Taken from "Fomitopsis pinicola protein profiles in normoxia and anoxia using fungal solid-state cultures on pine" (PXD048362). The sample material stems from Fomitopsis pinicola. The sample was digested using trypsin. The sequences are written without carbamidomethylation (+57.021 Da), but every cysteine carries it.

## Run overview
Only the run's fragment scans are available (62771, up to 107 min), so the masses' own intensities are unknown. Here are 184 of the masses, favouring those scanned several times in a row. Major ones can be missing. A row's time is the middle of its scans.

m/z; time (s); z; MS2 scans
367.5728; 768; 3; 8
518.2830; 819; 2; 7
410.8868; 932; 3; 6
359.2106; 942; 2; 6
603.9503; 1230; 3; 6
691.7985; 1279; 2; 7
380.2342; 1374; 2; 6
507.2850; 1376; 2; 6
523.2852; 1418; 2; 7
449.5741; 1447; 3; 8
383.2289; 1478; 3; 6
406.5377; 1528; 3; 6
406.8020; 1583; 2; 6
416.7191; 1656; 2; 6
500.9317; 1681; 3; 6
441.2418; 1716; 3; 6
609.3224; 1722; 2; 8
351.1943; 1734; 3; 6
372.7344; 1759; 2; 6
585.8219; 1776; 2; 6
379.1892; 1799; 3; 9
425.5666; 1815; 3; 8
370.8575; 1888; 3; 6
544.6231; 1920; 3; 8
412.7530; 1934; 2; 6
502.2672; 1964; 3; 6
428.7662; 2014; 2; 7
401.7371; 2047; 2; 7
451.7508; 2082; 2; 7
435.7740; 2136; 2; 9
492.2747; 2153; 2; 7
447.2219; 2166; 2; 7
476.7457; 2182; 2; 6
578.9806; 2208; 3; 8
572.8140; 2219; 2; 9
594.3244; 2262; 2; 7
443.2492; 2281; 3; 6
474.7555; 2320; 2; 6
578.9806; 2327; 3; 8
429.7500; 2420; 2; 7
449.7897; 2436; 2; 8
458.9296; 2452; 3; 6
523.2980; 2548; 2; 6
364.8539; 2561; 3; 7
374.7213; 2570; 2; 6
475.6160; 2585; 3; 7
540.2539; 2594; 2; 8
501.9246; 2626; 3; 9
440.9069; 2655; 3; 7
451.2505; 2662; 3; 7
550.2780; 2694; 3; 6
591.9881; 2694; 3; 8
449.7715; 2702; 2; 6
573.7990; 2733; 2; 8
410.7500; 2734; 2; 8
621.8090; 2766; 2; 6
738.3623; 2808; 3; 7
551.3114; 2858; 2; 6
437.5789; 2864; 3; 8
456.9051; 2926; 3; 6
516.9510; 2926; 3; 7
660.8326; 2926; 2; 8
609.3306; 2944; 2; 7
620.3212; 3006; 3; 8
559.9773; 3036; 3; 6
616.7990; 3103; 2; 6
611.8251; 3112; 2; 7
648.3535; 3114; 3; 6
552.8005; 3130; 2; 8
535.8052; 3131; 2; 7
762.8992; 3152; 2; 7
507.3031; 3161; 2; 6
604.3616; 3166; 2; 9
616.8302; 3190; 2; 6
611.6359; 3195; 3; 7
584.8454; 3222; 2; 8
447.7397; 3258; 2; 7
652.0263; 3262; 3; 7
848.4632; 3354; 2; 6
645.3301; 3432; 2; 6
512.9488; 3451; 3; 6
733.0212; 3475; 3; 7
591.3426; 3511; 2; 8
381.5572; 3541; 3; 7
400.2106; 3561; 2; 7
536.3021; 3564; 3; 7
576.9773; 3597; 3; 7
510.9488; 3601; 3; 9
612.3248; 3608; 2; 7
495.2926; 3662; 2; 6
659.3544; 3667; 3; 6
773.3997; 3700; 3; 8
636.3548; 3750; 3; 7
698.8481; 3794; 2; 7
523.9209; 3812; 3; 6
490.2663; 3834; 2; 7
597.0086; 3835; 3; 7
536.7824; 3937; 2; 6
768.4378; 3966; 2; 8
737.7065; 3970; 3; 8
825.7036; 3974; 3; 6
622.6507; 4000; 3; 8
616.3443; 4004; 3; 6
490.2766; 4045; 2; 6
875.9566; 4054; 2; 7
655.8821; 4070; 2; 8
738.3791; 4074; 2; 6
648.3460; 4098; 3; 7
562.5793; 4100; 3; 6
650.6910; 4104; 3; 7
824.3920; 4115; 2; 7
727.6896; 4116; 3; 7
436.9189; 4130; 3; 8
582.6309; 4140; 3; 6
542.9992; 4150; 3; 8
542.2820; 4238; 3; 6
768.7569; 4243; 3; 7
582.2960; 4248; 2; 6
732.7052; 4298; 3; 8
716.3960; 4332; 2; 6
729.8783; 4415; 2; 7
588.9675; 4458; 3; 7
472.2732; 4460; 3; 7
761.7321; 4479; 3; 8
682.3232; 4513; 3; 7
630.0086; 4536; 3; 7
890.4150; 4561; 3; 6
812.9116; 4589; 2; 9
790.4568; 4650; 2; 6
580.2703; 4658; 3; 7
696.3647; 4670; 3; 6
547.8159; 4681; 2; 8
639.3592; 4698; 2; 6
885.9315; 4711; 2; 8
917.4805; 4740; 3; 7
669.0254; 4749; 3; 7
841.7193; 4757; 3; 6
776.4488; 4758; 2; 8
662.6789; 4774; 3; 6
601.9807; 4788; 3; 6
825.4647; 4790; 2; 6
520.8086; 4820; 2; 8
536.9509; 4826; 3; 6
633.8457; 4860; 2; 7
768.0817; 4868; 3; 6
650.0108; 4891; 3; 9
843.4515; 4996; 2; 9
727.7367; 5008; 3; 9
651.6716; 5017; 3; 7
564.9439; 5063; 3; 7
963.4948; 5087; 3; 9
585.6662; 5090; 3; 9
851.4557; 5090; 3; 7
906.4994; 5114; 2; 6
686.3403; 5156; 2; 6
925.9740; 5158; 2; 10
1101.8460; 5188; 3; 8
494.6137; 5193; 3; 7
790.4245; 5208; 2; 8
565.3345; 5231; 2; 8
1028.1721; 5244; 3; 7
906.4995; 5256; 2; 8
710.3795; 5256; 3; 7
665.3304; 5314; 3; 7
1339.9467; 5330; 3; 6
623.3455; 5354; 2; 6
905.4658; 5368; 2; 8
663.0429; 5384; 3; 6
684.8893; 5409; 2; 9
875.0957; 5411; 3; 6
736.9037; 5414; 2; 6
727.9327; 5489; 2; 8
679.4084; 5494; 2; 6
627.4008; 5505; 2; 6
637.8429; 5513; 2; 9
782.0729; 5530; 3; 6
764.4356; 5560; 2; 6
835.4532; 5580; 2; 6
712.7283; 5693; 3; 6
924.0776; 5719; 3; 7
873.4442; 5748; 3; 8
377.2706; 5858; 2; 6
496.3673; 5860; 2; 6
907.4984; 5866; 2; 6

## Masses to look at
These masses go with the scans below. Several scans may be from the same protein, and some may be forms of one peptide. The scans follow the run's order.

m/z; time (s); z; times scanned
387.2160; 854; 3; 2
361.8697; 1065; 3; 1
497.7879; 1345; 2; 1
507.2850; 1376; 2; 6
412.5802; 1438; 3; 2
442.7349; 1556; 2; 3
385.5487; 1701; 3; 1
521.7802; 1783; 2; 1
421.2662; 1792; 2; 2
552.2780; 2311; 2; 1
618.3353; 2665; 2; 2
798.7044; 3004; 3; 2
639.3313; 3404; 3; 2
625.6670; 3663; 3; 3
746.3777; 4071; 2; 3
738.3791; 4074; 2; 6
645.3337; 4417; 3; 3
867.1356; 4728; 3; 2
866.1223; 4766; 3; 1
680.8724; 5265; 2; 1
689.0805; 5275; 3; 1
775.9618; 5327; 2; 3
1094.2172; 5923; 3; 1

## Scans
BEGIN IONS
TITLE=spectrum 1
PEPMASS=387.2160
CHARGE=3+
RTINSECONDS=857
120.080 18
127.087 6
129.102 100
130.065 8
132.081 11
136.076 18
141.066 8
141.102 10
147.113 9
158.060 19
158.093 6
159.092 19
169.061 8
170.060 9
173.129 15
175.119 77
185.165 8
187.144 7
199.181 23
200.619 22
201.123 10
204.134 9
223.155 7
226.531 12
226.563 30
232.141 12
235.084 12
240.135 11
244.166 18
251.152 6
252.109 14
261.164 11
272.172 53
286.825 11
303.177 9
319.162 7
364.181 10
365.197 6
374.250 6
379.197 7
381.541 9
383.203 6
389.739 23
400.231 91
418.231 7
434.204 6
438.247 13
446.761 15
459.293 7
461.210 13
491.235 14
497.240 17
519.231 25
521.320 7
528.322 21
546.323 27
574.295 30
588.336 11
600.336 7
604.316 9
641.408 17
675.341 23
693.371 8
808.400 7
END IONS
Best match: [-17.0265]-QGVNHLKPQR
Certainty: 99%
Ions assigned: 141.066 -> a2, 158.093 -> y1-NH3, 169.061 -> b2, 175.119 -> y1, 200.619 -> y3²⁺, 201.123 -> y3²⁺ 13C, 240.135 -> a3, 303.177 -> y2, 381.541 -> precursor-NH3³⁺, 383.203 -> y3-NH3, 389.739 -> y6²⁺, 400.231 -> y3, 438.247 -> y7-NH3²⁺, 446.761 -> y7²⁺, 491.235 -> a5, 519.231 -> b5, 528.322 -> y4, 641.408 -> y5

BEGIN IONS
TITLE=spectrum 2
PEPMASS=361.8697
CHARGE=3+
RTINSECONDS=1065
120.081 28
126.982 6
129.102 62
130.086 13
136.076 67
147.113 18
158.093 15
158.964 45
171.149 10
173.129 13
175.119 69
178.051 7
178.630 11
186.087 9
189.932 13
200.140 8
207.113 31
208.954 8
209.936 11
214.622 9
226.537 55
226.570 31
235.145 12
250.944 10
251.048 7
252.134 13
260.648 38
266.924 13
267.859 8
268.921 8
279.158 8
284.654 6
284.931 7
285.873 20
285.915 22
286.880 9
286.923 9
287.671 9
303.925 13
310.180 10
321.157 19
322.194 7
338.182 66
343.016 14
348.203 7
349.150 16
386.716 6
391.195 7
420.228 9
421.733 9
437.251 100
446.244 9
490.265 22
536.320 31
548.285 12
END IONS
Best match: AKQGYVVYR
Certainty: 98%
Ions assigned: 136.076 -> immonium Y, 158.093 -> y1-NH3, 175.119 -> y1, 200.140 -> b2, 321.157 -> y2-NH3, 338.182 -> y2, 349.150 -> int QGY, 420.228 -> y3-NH3, 437.251 -> y3, 446.244 -> b8-H2O²⁺, 536.320 -> y4, 548.285 -> b5

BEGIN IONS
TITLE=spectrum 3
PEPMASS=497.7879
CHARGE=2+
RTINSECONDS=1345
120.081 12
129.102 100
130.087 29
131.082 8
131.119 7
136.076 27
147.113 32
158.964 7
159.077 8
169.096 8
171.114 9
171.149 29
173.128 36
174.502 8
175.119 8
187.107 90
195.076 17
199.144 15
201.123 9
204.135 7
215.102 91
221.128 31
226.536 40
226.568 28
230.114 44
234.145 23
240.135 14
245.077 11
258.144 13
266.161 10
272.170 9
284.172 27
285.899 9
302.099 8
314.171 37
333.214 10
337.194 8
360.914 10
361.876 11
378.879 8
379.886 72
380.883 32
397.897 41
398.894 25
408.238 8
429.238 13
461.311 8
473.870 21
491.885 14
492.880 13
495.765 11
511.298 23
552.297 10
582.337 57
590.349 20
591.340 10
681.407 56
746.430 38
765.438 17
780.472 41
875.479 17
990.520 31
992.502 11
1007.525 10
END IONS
Best match: DVVVAGGLHK
Certainty: 99%
Ions assigned: 129.102 -> y1-H2O, 130.087 -> y1-NH3, 147.113 -> y1, 187.107 -> a2, 215.102 -> b2, 266.161 -> y2-H2O, 284.172 -> y2, 314.171 -> b3, 511.298 -> y5, 582.337 -> y6, 681.407 -> y7, 780.472 -> y8
Likely co-fragmented peptide: TQASLDEGVEKVSK, charge 3, m/z 497.59; its peaks: 230.114 -> b2, 234.145 -> y2, 333.214 -> y3, 461.311 -> y4, 590.349 -> y5, 875.479 -> y8

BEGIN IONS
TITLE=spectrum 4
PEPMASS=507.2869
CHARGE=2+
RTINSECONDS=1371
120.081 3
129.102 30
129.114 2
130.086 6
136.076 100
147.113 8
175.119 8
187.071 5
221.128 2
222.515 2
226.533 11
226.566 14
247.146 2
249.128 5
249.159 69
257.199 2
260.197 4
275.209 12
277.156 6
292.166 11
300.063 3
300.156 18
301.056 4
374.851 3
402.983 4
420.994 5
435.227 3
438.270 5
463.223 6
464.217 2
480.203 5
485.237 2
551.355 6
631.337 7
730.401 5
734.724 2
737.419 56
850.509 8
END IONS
Best match: YIGELYKK
Certainty: 99%
Ions assigned: 129.102 -> y1-H2O, 130.086 -> y1-NH3, 136.076 -> immonium Y, 147.113 -> y1, 187.071 -> int GE, 249.159 -> a2, 257.199 -> y2-H2O, 275.209 -> y2, 277.156 -> b2, 292.166 -> int YK, 300.156 -> int IGE, 435.227 -> a4, 438.270 -> y3, 463.223 -> b4, 551.355 -> y4, 737.419 -> y6, 850.509 -> y7

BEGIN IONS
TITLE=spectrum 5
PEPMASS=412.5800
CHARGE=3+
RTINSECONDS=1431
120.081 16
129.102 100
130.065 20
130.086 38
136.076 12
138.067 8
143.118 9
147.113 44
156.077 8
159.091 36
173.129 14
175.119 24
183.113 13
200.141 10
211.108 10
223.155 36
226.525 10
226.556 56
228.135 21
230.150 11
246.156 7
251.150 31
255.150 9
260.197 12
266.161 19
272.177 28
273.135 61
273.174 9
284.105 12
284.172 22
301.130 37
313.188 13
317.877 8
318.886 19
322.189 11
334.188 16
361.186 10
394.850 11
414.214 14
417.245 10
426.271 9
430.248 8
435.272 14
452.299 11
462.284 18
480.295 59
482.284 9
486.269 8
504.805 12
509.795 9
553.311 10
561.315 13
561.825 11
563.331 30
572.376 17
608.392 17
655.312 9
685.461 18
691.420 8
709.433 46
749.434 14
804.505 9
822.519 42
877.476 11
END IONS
Best match: INWITKPVHK
Certainty: 99%
Ions assigned: 129.102 -> y1-H2O, 130.086 -> y1-NH3, 147.113 -> y1, 159.091 -> immonium W, 200.141 -> a2, 211.108 -> b2-NH3, 228.135 -> b2, 266.161 -> y2-H2O, 284.172 -> y2, 334.188 -> int PVH, 414.214 -> b3, 426.271 -> int TKPV, 462.284 -> y4-H2O, 480.295 -> y4, 504.805 -> y8²⁺, 553.311 -> y9-NH3²⁺, 561.825 -> y9²⁺, 608.392 -> y5, 691.420 -> y6-H2O, 709.433 -> y6, 804.505 -> y7-H2O, 822.519 -> y7
Likely co-fragmented peptide: HLALQIK, charge 2, m/z 411.76; its peaks: 251.150 -> b2, 260.197 -> y2, 322.189 -> b3, 435.272 -> b4, 563.331 -> b5, 572.376 -> y5, 685.461 -> y6

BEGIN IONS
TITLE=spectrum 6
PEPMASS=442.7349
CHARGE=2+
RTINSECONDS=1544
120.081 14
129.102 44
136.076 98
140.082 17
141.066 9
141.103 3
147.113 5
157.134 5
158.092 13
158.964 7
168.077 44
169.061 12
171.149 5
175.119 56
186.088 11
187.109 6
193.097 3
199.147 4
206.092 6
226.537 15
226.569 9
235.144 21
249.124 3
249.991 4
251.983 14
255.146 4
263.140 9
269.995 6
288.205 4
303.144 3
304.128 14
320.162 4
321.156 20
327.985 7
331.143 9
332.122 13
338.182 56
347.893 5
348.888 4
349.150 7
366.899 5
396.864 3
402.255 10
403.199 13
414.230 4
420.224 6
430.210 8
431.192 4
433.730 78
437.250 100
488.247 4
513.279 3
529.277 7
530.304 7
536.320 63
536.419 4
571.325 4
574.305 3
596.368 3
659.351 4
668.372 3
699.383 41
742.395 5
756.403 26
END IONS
Relative to scan 2, this peptide measures about 199.13 Da lighter. The peaks in common include that scan's y1, y2, y3 and y4. Moved by the same mass: scan 2's b5 to 349.150 (b3 here).
Best match: QGYVVYR
Certainty: 99%
Ions assigned: 136.076 -> immonium Y, 158.092 -> a2, 168.077 -> b2-H2O, 169.061 -> b2-NH3, 175.119 -> y1, 186.088 -> b2, 235.144 -> int YV-CO, 263.140 -> int YV, 320.162 -> int GYV, 321.156 -> a3, 331.143 -> b3-H2O, 332.122 -> b3-NH3, 338.182 -> y2, 349.150 -> b3, 420.224 -> y3-NH3, 430.210 -> b4-H2O, 431.192 -> b4-NH3, 433.730 -> precursor-H2O²⁺, 437.250 -> y3, 529.277 -> b5-H2O, 536.320 -> y4, 699.383 -> y5, 756.403 -> y6

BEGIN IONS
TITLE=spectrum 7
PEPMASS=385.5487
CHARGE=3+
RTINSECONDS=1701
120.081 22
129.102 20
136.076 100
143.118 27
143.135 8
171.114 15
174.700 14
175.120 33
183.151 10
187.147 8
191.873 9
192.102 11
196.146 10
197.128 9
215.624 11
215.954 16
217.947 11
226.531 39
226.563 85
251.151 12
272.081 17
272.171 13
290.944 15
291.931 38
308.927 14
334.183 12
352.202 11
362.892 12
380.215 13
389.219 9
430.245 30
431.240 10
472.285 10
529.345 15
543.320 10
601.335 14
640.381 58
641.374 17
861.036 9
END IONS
Best match: YTIHPLPSAR
Certainty: 99%
Ions assigned: 136.076 -> immonium Y, 175.120 -> y1, 215.624 -> y4²⁺, 272.171 -> y5²⁺, 352.202 -> int TIH, 380.215 -> y7-H2O²⁺, 389.219 -> y7²⁺, 430.245 -> y4, 543.320 -> y5, 640.381 -> y6

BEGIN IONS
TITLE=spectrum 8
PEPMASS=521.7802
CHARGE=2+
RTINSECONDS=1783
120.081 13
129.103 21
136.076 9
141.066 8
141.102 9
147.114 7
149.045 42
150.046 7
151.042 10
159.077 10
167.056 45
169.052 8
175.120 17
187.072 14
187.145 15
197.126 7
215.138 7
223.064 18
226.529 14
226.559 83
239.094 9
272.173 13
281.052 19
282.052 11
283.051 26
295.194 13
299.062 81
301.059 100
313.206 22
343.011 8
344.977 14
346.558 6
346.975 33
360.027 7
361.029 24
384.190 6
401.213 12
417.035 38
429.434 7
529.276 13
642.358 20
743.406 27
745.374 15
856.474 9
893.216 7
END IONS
Best match: GELTIQPER
Certainty: 90%
Ions assigned: 159.077 -> a2, 175.120 -> y1, 187.072 -> b2, 384.190 -> y3-NH3, 401.213 -> y3, 529.276 -> y4, 642.358 -> b6, 743.406 -> y6, 856.474 -> y7

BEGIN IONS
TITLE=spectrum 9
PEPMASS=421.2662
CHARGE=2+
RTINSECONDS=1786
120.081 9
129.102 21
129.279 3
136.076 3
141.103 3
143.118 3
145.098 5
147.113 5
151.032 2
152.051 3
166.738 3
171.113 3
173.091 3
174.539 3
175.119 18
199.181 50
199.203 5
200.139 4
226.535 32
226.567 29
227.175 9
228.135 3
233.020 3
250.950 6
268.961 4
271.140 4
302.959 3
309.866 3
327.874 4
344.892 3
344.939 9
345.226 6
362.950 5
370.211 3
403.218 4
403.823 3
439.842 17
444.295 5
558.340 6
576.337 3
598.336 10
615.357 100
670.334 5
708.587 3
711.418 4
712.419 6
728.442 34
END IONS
Best match: ILGNVVAR
Certainty: 98%
Ions assigned: 143.118 -> int LG-CO, 171.113 -> int LG, 175.119 -> y1, 199.181 -> a2, 227.175 -> b2, 271.140 -> int GNV, 345.226 -> y3, 370.211 -> int GNVV, 444.295 -> y4, 558.340 -> y5, 598.336 -> y6-NH3, 615.357 -> y6, 711.418 -> y7-NH3, 728.442 -> y7

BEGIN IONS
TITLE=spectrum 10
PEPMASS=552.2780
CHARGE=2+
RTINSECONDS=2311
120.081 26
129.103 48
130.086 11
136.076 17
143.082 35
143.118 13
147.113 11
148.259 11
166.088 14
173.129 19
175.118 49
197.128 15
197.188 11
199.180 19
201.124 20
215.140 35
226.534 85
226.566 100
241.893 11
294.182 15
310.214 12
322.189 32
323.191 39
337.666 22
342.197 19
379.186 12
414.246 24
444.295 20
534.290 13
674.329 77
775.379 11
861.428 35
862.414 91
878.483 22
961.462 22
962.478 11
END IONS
Best match: AAVSTPWSER
Certainty: 99%
Ions assigned: 143.082 -> b2, 175.118 -> y1, 337.666 -> y5²⁺, 379.186 -> y6-H2O²⁺, 674.329 -> y5, 775.379 -> y6, 862.414 -> y7, 961.462 -> y8

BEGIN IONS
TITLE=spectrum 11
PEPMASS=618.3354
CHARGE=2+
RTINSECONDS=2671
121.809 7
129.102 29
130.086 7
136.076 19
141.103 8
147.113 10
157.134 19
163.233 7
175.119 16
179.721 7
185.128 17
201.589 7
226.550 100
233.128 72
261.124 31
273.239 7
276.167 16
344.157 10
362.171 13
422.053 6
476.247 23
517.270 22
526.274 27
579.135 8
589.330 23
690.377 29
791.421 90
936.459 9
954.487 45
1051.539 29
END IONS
Best match: IAPYTTLAETR
Certainty: 99%
Ions assigned: 136.076 -> immonium Y, 157.134 -> a2, 175.119 -> y1, 185.128 -> b2, 233.128 -> int PY-CO, 261.124 -> int PY, 276.167 -> y2, 344.157 -> int PYT-H2O, 362.171 -> int PYT, 476.247 -> y4, 517.270 -> y9-H2O²⁺, 526.274 -> y9²⁺, 589.330 -> y5, 690.377 -> y6, 791.421 -> y7, 954.487 -> y8, 1051.539 -> y9

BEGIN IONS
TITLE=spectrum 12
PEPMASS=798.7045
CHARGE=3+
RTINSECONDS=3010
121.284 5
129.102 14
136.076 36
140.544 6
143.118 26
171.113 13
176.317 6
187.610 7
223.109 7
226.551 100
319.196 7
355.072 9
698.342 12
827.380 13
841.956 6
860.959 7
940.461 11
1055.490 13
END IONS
Best match: AVDGEKPTYGASYDLESYEATK
Certainty: 90%
Ions assigned: 129.102 -> y1-H2O, 136.076 -> immonium Y, 143.118 -> a2, 171.113 -> b2, 319.196 -> y3, 698.342 -> y6, 827.380 -> y7, 940.461 -> y8, 1055.490 -> y9

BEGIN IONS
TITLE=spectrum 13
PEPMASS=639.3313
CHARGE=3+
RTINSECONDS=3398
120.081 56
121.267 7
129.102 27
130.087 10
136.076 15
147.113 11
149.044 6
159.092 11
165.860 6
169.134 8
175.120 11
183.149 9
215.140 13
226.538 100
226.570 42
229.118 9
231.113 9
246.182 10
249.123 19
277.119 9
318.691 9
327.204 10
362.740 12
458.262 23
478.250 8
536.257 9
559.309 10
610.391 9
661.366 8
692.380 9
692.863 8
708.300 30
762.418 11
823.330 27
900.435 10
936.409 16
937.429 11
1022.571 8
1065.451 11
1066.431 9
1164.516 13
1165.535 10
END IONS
Best match: unassigned

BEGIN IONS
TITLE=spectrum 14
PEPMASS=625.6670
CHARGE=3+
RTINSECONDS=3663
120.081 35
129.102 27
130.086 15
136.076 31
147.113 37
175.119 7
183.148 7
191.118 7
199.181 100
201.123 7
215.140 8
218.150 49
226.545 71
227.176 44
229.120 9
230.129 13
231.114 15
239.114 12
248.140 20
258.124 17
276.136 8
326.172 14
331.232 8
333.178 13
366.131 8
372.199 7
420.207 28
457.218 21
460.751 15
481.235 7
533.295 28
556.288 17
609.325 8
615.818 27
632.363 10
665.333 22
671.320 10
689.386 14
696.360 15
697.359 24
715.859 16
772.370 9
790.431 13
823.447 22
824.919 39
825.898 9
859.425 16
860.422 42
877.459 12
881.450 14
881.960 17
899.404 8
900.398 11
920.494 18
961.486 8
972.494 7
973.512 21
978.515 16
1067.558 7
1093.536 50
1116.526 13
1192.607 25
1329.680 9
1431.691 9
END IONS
Best match: ILAFTHVDTSTGVLSDAK
Certainty: 99%
Ions assigned: 120.081 -> immonium F, 129.102 -> y1-H2O, 130.086 -> y1-NH3, 147.113 -> y1, 199.181 -> a2, 201.123 -> y2-NH3, 218.150 -> y2, 227.176 -> b2, 239.114 -> int TH, 333.178 -> y3, 420.207 -> y4, 457.218 -> int AFTH, 533.295 -> y5, 632.363 -> y6, 665.333 -> y13²⁺, 689.386 -> y7, 715.859 -> y14²⁺, 790.431 -> y8, 824.919 -> y16²⁺, 877.459 -> y9, 881.450 -> y17²⁺, 961.486 -> y10-NH3, 978.515 -> y10, 1067.558 -> b10-H2O, 1093.536 -> y11, 1192.607 -> y12, 1329.680 -> y13
Likely co-fragmented peptide: QFIYSYDLAK, charge 2, m/z 624.32; its peaks: 276.136 -> b2, 331.232 -> y3, 609.325 -> y5, 696.360 -> y6, 859.425 -> y7

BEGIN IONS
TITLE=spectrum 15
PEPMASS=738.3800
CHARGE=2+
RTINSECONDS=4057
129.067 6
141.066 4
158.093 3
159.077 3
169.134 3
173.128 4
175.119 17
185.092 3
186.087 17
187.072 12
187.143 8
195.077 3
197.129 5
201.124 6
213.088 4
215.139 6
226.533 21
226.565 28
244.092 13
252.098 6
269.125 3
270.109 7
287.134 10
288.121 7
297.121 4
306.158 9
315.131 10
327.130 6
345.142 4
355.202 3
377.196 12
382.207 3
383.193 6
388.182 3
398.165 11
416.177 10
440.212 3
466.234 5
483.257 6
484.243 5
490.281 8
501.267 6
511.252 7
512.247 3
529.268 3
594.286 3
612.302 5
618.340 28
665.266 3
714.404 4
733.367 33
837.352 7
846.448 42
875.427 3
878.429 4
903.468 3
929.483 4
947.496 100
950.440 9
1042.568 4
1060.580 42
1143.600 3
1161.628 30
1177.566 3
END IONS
Best match: AGGETLTLDQLAMR
Certainty: 99%
Ions assigned: 129.067 -> b2, 158.093 -> a3, 159.077 -> int GE-CO, 175.119 -> y1, 186.087 -> b3, 187.072 -> int GE, 187.143 -> int TL-CO, 197.129 -> int TL-H2O, 215.139 -> int TL, 244.092 -> int DQ, 270.109 -> int GET-H2O, 287.134 -> a4, 288.121 -> int GET, 297.121 -> b4-H2O, 306.158 -> y2, 315.131 -> b4, 345.142 -> int GGET, 377.196 -> y3, 388.182 -> a5, 398.165 -> b5-H2O, 416.177 -> b5, 490.281 -> y4, 511.252 -> b6-H2O, 612.302 -> b7-H2O, 618.340 -> y5, 733.367 -> y6, 846.448 -> y7, 929.483 -> y8-H2O, 947.496 -> y8, 1042.568 -> y9-H2O, 1060.580 -> y9, 1161.628 -> y10
Likely co-fragmented peptide: SIVNILTAGECSGR, charge 2, m/z 738.88; its peaks: 201.124 -> b2, 665.266 -> y6, 837.352 -> y8, 950.440 -> y9, 1177.566 -> y11

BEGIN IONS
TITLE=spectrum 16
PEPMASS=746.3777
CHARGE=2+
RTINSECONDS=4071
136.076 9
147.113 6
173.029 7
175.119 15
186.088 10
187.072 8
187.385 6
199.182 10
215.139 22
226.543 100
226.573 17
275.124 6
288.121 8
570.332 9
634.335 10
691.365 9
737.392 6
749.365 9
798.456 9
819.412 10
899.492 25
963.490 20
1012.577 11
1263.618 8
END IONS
Compared with scan 15, the neutral mass is about 16.00 Da heavier. Shared peaks include scan 15's b3 and y1. Shifted by that mass: scan 15's y5 to 634.335, y6 to 749.365, y8 to 963.490.
Best match: AGGETLTLDQLAM[+15.9949]R
Certainty: 90%
Ions assigned: 175.119 -> y1, 186.088 -> b3, 634.335 -> y5, 749.365 -> y6, 899.492 -> y8-CH4SO, 963.490 -> y8, 1012.577 -> y9-CH4SO

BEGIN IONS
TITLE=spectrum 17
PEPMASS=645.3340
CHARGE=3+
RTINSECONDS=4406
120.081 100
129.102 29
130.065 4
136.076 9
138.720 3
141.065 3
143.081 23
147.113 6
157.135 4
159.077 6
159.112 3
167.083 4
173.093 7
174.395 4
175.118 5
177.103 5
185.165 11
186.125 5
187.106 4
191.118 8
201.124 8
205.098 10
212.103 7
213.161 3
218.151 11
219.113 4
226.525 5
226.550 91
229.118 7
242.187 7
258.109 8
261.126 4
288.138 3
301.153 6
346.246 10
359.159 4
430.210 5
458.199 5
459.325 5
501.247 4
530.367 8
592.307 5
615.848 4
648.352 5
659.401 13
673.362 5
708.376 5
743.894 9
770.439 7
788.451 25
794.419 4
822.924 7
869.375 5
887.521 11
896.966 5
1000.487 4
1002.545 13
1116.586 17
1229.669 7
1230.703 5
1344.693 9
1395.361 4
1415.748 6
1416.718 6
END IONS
Best match: AAFGTAADLNDVEEALKAK
Certainty: 99%
Ions assigned: 120.081 -> immonium F, 129.102 -> y1-H2O, 141.065 -> int GT-H2O, 143.081 -> b2, 147.113 -> y1, 159.077 -> int GT, 173.093 -> int TA, 177.103 -> int FG-CO, 191.118 -> int AF-CO, 201.124 -> y2-NH3, 205.098 -> int FG, 218.151 -> y2, 219.113 -> int AF, 229.118 -> int DL, 242.187 -> int LK, 258.109 -> int AAD, 301.153 -> int GTAA, 346.246 -> y3, 359.159 -> int TAAD, 430.210 -> b5-H2O, 459.325 -> y4, 501.247 -> b6-H2O, 530.367 -> y5, 659.401 -> y6, 708.376 -> y13²⁺, 743.894 -> y14²⁺, 770.439 -> y7-H2O, 788.451 -> y7, 794.419 -> y15²⁺, 822.924 -> y16²⁺, 887.521 -> y8, 1002.545 -> y9, 1116.586 -> y10, 1229.669 -> y11, 1344.693 -> y12, 1415.748 -> y13

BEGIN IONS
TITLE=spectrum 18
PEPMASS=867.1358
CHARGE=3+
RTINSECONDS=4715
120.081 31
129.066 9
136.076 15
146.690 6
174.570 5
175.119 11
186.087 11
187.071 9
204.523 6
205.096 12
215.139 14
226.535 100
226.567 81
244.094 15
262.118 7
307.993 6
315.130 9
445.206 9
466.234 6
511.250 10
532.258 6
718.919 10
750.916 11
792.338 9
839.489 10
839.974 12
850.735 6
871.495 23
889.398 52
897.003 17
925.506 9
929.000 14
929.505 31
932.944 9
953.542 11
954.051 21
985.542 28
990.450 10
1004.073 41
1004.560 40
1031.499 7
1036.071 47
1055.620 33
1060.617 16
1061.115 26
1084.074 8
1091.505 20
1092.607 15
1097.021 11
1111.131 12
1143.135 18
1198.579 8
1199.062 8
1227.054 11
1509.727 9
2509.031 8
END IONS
Against scan 15, the neutral mass is about 1123.64 Da heavier. The peaks in common include that scan's b2, b3, b4 and y1.
Best match: AGGETLTLDQLAM[+15.9949]RAPTGANTILLR
Certainty: 90%
Ions assigned: 129.066 -> b2, 175.119 -> y1, 186.087 -> b3, 244.094 -> int GGE, 315.130 -> b4, 511.250 -> b6-H2O, 718.919 -> y14-CH4SO²⁺, 750.916 -> y14²⁺, 839.489 -> y16-CH4SO²⁺, 871.495 -> y16²⁺, 897.003 -> y17-CH4SO²⁺, 929.000 -> y17²⁺, 929.505 -> y17²⁺ 13C, 953.542 -> y18-CH4SO²⁺, 954.051 -> y18-CH4SO²⁺ 13C, 985.542 -> y18²⁺, 1004.073 -> y19-CH4SO²⁺, 1036.071 -> y19²⁺, 1055.620 -> y10, 1060.617 -> y20-CH4SO²⁺, 1061.115 -> y20-CH4SO²⁺ 13C, 1092.607 -> y20²⁺, 1111.131 -> y21-CH4SO²⁺, 1143.135 -> y21²⁺

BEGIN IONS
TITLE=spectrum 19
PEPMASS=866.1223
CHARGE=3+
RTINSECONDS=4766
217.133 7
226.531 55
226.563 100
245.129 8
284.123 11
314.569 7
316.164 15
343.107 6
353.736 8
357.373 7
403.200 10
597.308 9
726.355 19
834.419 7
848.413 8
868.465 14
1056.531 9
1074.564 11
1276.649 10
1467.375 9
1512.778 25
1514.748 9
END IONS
Best match: ISPFAIAQQQPGEFTIASIAHQNK
Certainty: 60%
Ions assigned: 597.308 -> y5, 868.465 -> y8, 1512.778 -> y14, 1514.748 -> b14

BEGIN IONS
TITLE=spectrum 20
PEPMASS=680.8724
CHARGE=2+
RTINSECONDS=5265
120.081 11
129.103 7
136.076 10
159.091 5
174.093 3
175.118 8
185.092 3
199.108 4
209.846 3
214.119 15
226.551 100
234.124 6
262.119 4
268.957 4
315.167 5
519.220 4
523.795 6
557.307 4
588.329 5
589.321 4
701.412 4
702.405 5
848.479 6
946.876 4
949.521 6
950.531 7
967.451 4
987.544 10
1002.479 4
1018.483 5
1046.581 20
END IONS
Best match: VNTPTFLNWIR
Certainty: 99%
Ions assigned: 120.081 -> immonium F, 159.091 -> immonium W, 175.118 -> y1, 214.119 -> b2, 315.167 -> b3, 523.795 -> y8²⁺, 588.329 -> y4, 701.412 -> y5, 848.479 -> y6, 949.521 -> y7, 950.531 -> y7 13C, 1046.581 -> y8

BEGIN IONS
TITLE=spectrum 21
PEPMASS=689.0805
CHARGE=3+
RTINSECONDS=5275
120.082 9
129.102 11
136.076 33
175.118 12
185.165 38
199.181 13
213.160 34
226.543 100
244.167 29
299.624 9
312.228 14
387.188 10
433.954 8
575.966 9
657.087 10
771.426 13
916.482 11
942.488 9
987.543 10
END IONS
Best match: VIVIVGTVTDDVRLLEVPK
Certainty: 60%
Ions assigned: 129.102 -> y1-H2O, 185.165 -> a2, 213.160 -> b2, 244.167 -> y2, 312.228 -> b3, 771.426 -> y14²⁺

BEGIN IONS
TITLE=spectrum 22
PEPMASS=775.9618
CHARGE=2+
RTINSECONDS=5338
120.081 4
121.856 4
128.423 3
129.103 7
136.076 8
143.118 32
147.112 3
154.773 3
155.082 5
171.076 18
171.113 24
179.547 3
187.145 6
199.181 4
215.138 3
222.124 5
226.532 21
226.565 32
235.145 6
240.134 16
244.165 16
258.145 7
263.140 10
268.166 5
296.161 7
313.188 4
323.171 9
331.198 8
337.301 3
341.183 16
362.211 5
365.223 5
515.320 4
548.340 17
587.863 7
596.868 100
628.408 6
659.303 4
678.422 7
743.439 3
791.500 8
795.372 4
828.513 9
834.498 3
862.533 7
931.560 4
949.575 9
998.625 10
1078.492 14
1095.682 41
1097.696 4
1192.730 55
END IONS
Best match: GLSTPPGLSILLASPK
Certainty: 99%
Ions assigned: 129.103 -> y1-H2O, 143.118 -> a2, 147.112 -> y1, 155.082 -> int PG, 171.113 -> b2, 240.134 -> b3-H2O, 244.165 -> y2, 258.145 -> b3, 268.166 -> int PGL, 296.161 -> int TPP, 313.188 -> y3-H2O, 331.198 -> y3, 341.183 -> b4-H2O, 515.320 -> y5, 548.340 -> y11²⁺, 587.863 -> y12-H2O²⁺, 596.868 -> y12²⁺, 628.408 -> y6, 828.513 -> y8, 998.625 -> y10, 1095.682 -> y11, 1192.730 -> y12

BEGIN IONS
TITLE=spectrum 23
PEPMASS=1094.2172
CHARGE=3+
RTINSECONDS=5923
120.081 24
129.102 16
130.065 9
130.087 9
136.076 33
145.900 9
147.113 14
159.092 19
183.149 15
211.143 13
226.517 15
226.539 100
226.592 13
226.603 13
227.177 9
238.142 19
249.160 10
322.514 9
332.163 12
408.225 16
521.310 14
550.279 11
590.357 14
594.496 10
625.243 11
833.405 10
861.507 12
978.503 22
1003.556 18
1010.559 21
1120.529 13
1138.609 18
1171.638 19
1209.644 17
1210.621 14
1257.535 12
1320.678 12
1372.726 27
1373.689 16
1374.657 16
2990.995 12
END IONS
Best match: SYESGTPAYFATPPVNLIYAYNASLTQLTK
Certainty: 90%
Ions assigned: 120.081 -> immonium F, 129.102 -> y1-H2O, 130.087 -> y1-NH3, 136.076 -> immonium Y, 147.113 -> y1, 332.163 -> int PAY, 408.225 -> int PPVN, 521.310 -> int PPVNL, 590.357 -> y5, 625.243 -> b6, 861.507 -> y8, 1003.556 -> y18²⁺, 1138.609 -> y10, 1209.644 -> y11, 1257.535 -> b12-H2O, 1372.726 -> y12

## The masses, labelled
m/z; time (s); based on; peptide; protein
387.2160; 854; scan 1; [-17.0265]-QGVNHLKPQR; Ribosomal protein L15 (S8G1W8)
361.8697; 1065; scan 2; AKQGYVVYR; Ribosomal protein L15 (S8G1W8)
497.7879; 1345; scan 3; DVVVAGGLHK; alanine--glyoxylate transaminase (S8E8E7)
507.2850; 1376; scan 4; YIGELYKK; Ribosomal protein L15 (S8G1W8)
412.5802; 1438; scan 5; INWITKPVHK; Ribosomal protein L15 (S8G1W8)
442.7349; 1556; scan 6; QGYVVYR; Ribosomal protein L15 (S8G1W8)
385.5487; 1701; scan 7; YTIHPLPSAR; Ig-like domain-containing protein (S8EEC8)
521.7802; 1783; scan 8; GELTIQPER; Ig-like domain-containing protein (S8EEC8)
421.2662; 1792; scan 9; ILGNVVAR; EthD domain-containing protein (S8FTN3)
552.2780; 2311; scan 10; AAVSTPWSER; EthD domain-containing protein (S8FTN3)
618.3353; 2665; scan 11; IAPYTTLAETR; EthD domain-containing protein (S8FTN3)
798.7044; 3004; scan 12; AVDGEKPTYGASYDLESYEATK; EthD domain-containing protein (S8FTN3)
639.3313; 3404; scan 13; unknown; -
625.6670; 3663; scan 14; ILAFTHVDTSTGVLSDAK; alanine--glyoxylate transaminase (S8E8E7)
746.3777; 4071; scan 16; AGGETLTLDQLAM[+15.9949]R; Large ribosomal subunit protein uL15/eL18 domain-containing protein (S8FY46)
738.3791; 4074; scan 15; AGGETLTLDQLAMR; Large ribosomal subunit protein uL15/eL18 domain-containing protein (S8FY46)
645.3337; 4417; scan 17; AAFGTAADLNDVEEALKAK; alanine--glyoxylate transaminase (S8E8E7)
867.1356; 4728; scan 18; AGGETLTLDQLAM[+15.9949]RAPTGANTILLR; Large ribosomal subunit protein uL15/eL18 domain-containing protein (S8FY46)
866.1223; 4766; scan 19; ISPFAIAQQQPGEFTIASIAHQNK (uncertain); Ig-like domain-containing protein (S8EEC8), if the peptide is right
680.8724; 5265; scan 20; VNTPTFLNWIR; EthD domain-containing protein (S8FTN3)
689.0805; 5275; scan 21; VIVIVGTVTDDVRLLEVPK (uncertain); Large ribosomal subunit protein uL15/eL18 domain-containing protein (S8FY46), if the peptide is right
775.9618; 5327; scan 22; GLSTPPGLSILLASPK; alanine--glyoxylate transaminase (S8E8E7)
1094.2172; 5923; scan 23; SYESGTPAYFATPPVNLIYAYNASLTQLTK; alanine--glyoxylate transaminase (S8E8E7)

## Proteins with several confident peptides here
- Scans 1, 2, 4, 5 and 6: 5 peptides of Ribosomal protein L15 (FOMPIDRAFT_1021970, S8G1W8, Fomitopsis schrenkii). These scans cover residues 6-13, 55-63, 87-96 and 148-157 of its 201 residues.
- Scans 3, 14, 17, 22 and 23: 5 peptides of alanine--glyoxylate transaminase (FOMPIDRAFT_1023472, S8E8E7, Fomitopsis schrenkii). These scans cover residues 115-133, 137-154, 199-214, 242-271 and 335-344 of its 391 residues.
- Scans 7 and 8: 2 peptides of Ig-like domain-containing protein (FOMPIDRAFT_1120276, S8EEC8, Fomitopsis schrenkii). These scans cover residues 655-663 and 1214-1223 of its 1318 residues. Scan 19 may belong here too.
- Scans 9, 10, 11, 12 and 20: 5 peptides of EthD domain-containing protein (FOMPIDRAFT_1029776, S8FTN3, Fomitopsis schrenkii). These scans cover residues 35-45, 48-80 and 201-218 of its 231 residues.
- Scans 15, 16 and 18: 2 peptides of Large ribosomal subunit protein uL15/eL18 domain-containing protein (FOMPIDRAFT_1022488, S8FY46, Fomitopsis schrenkii). These scans cover residues 117-141 of its 186 residues. Scan 21 may belong here too.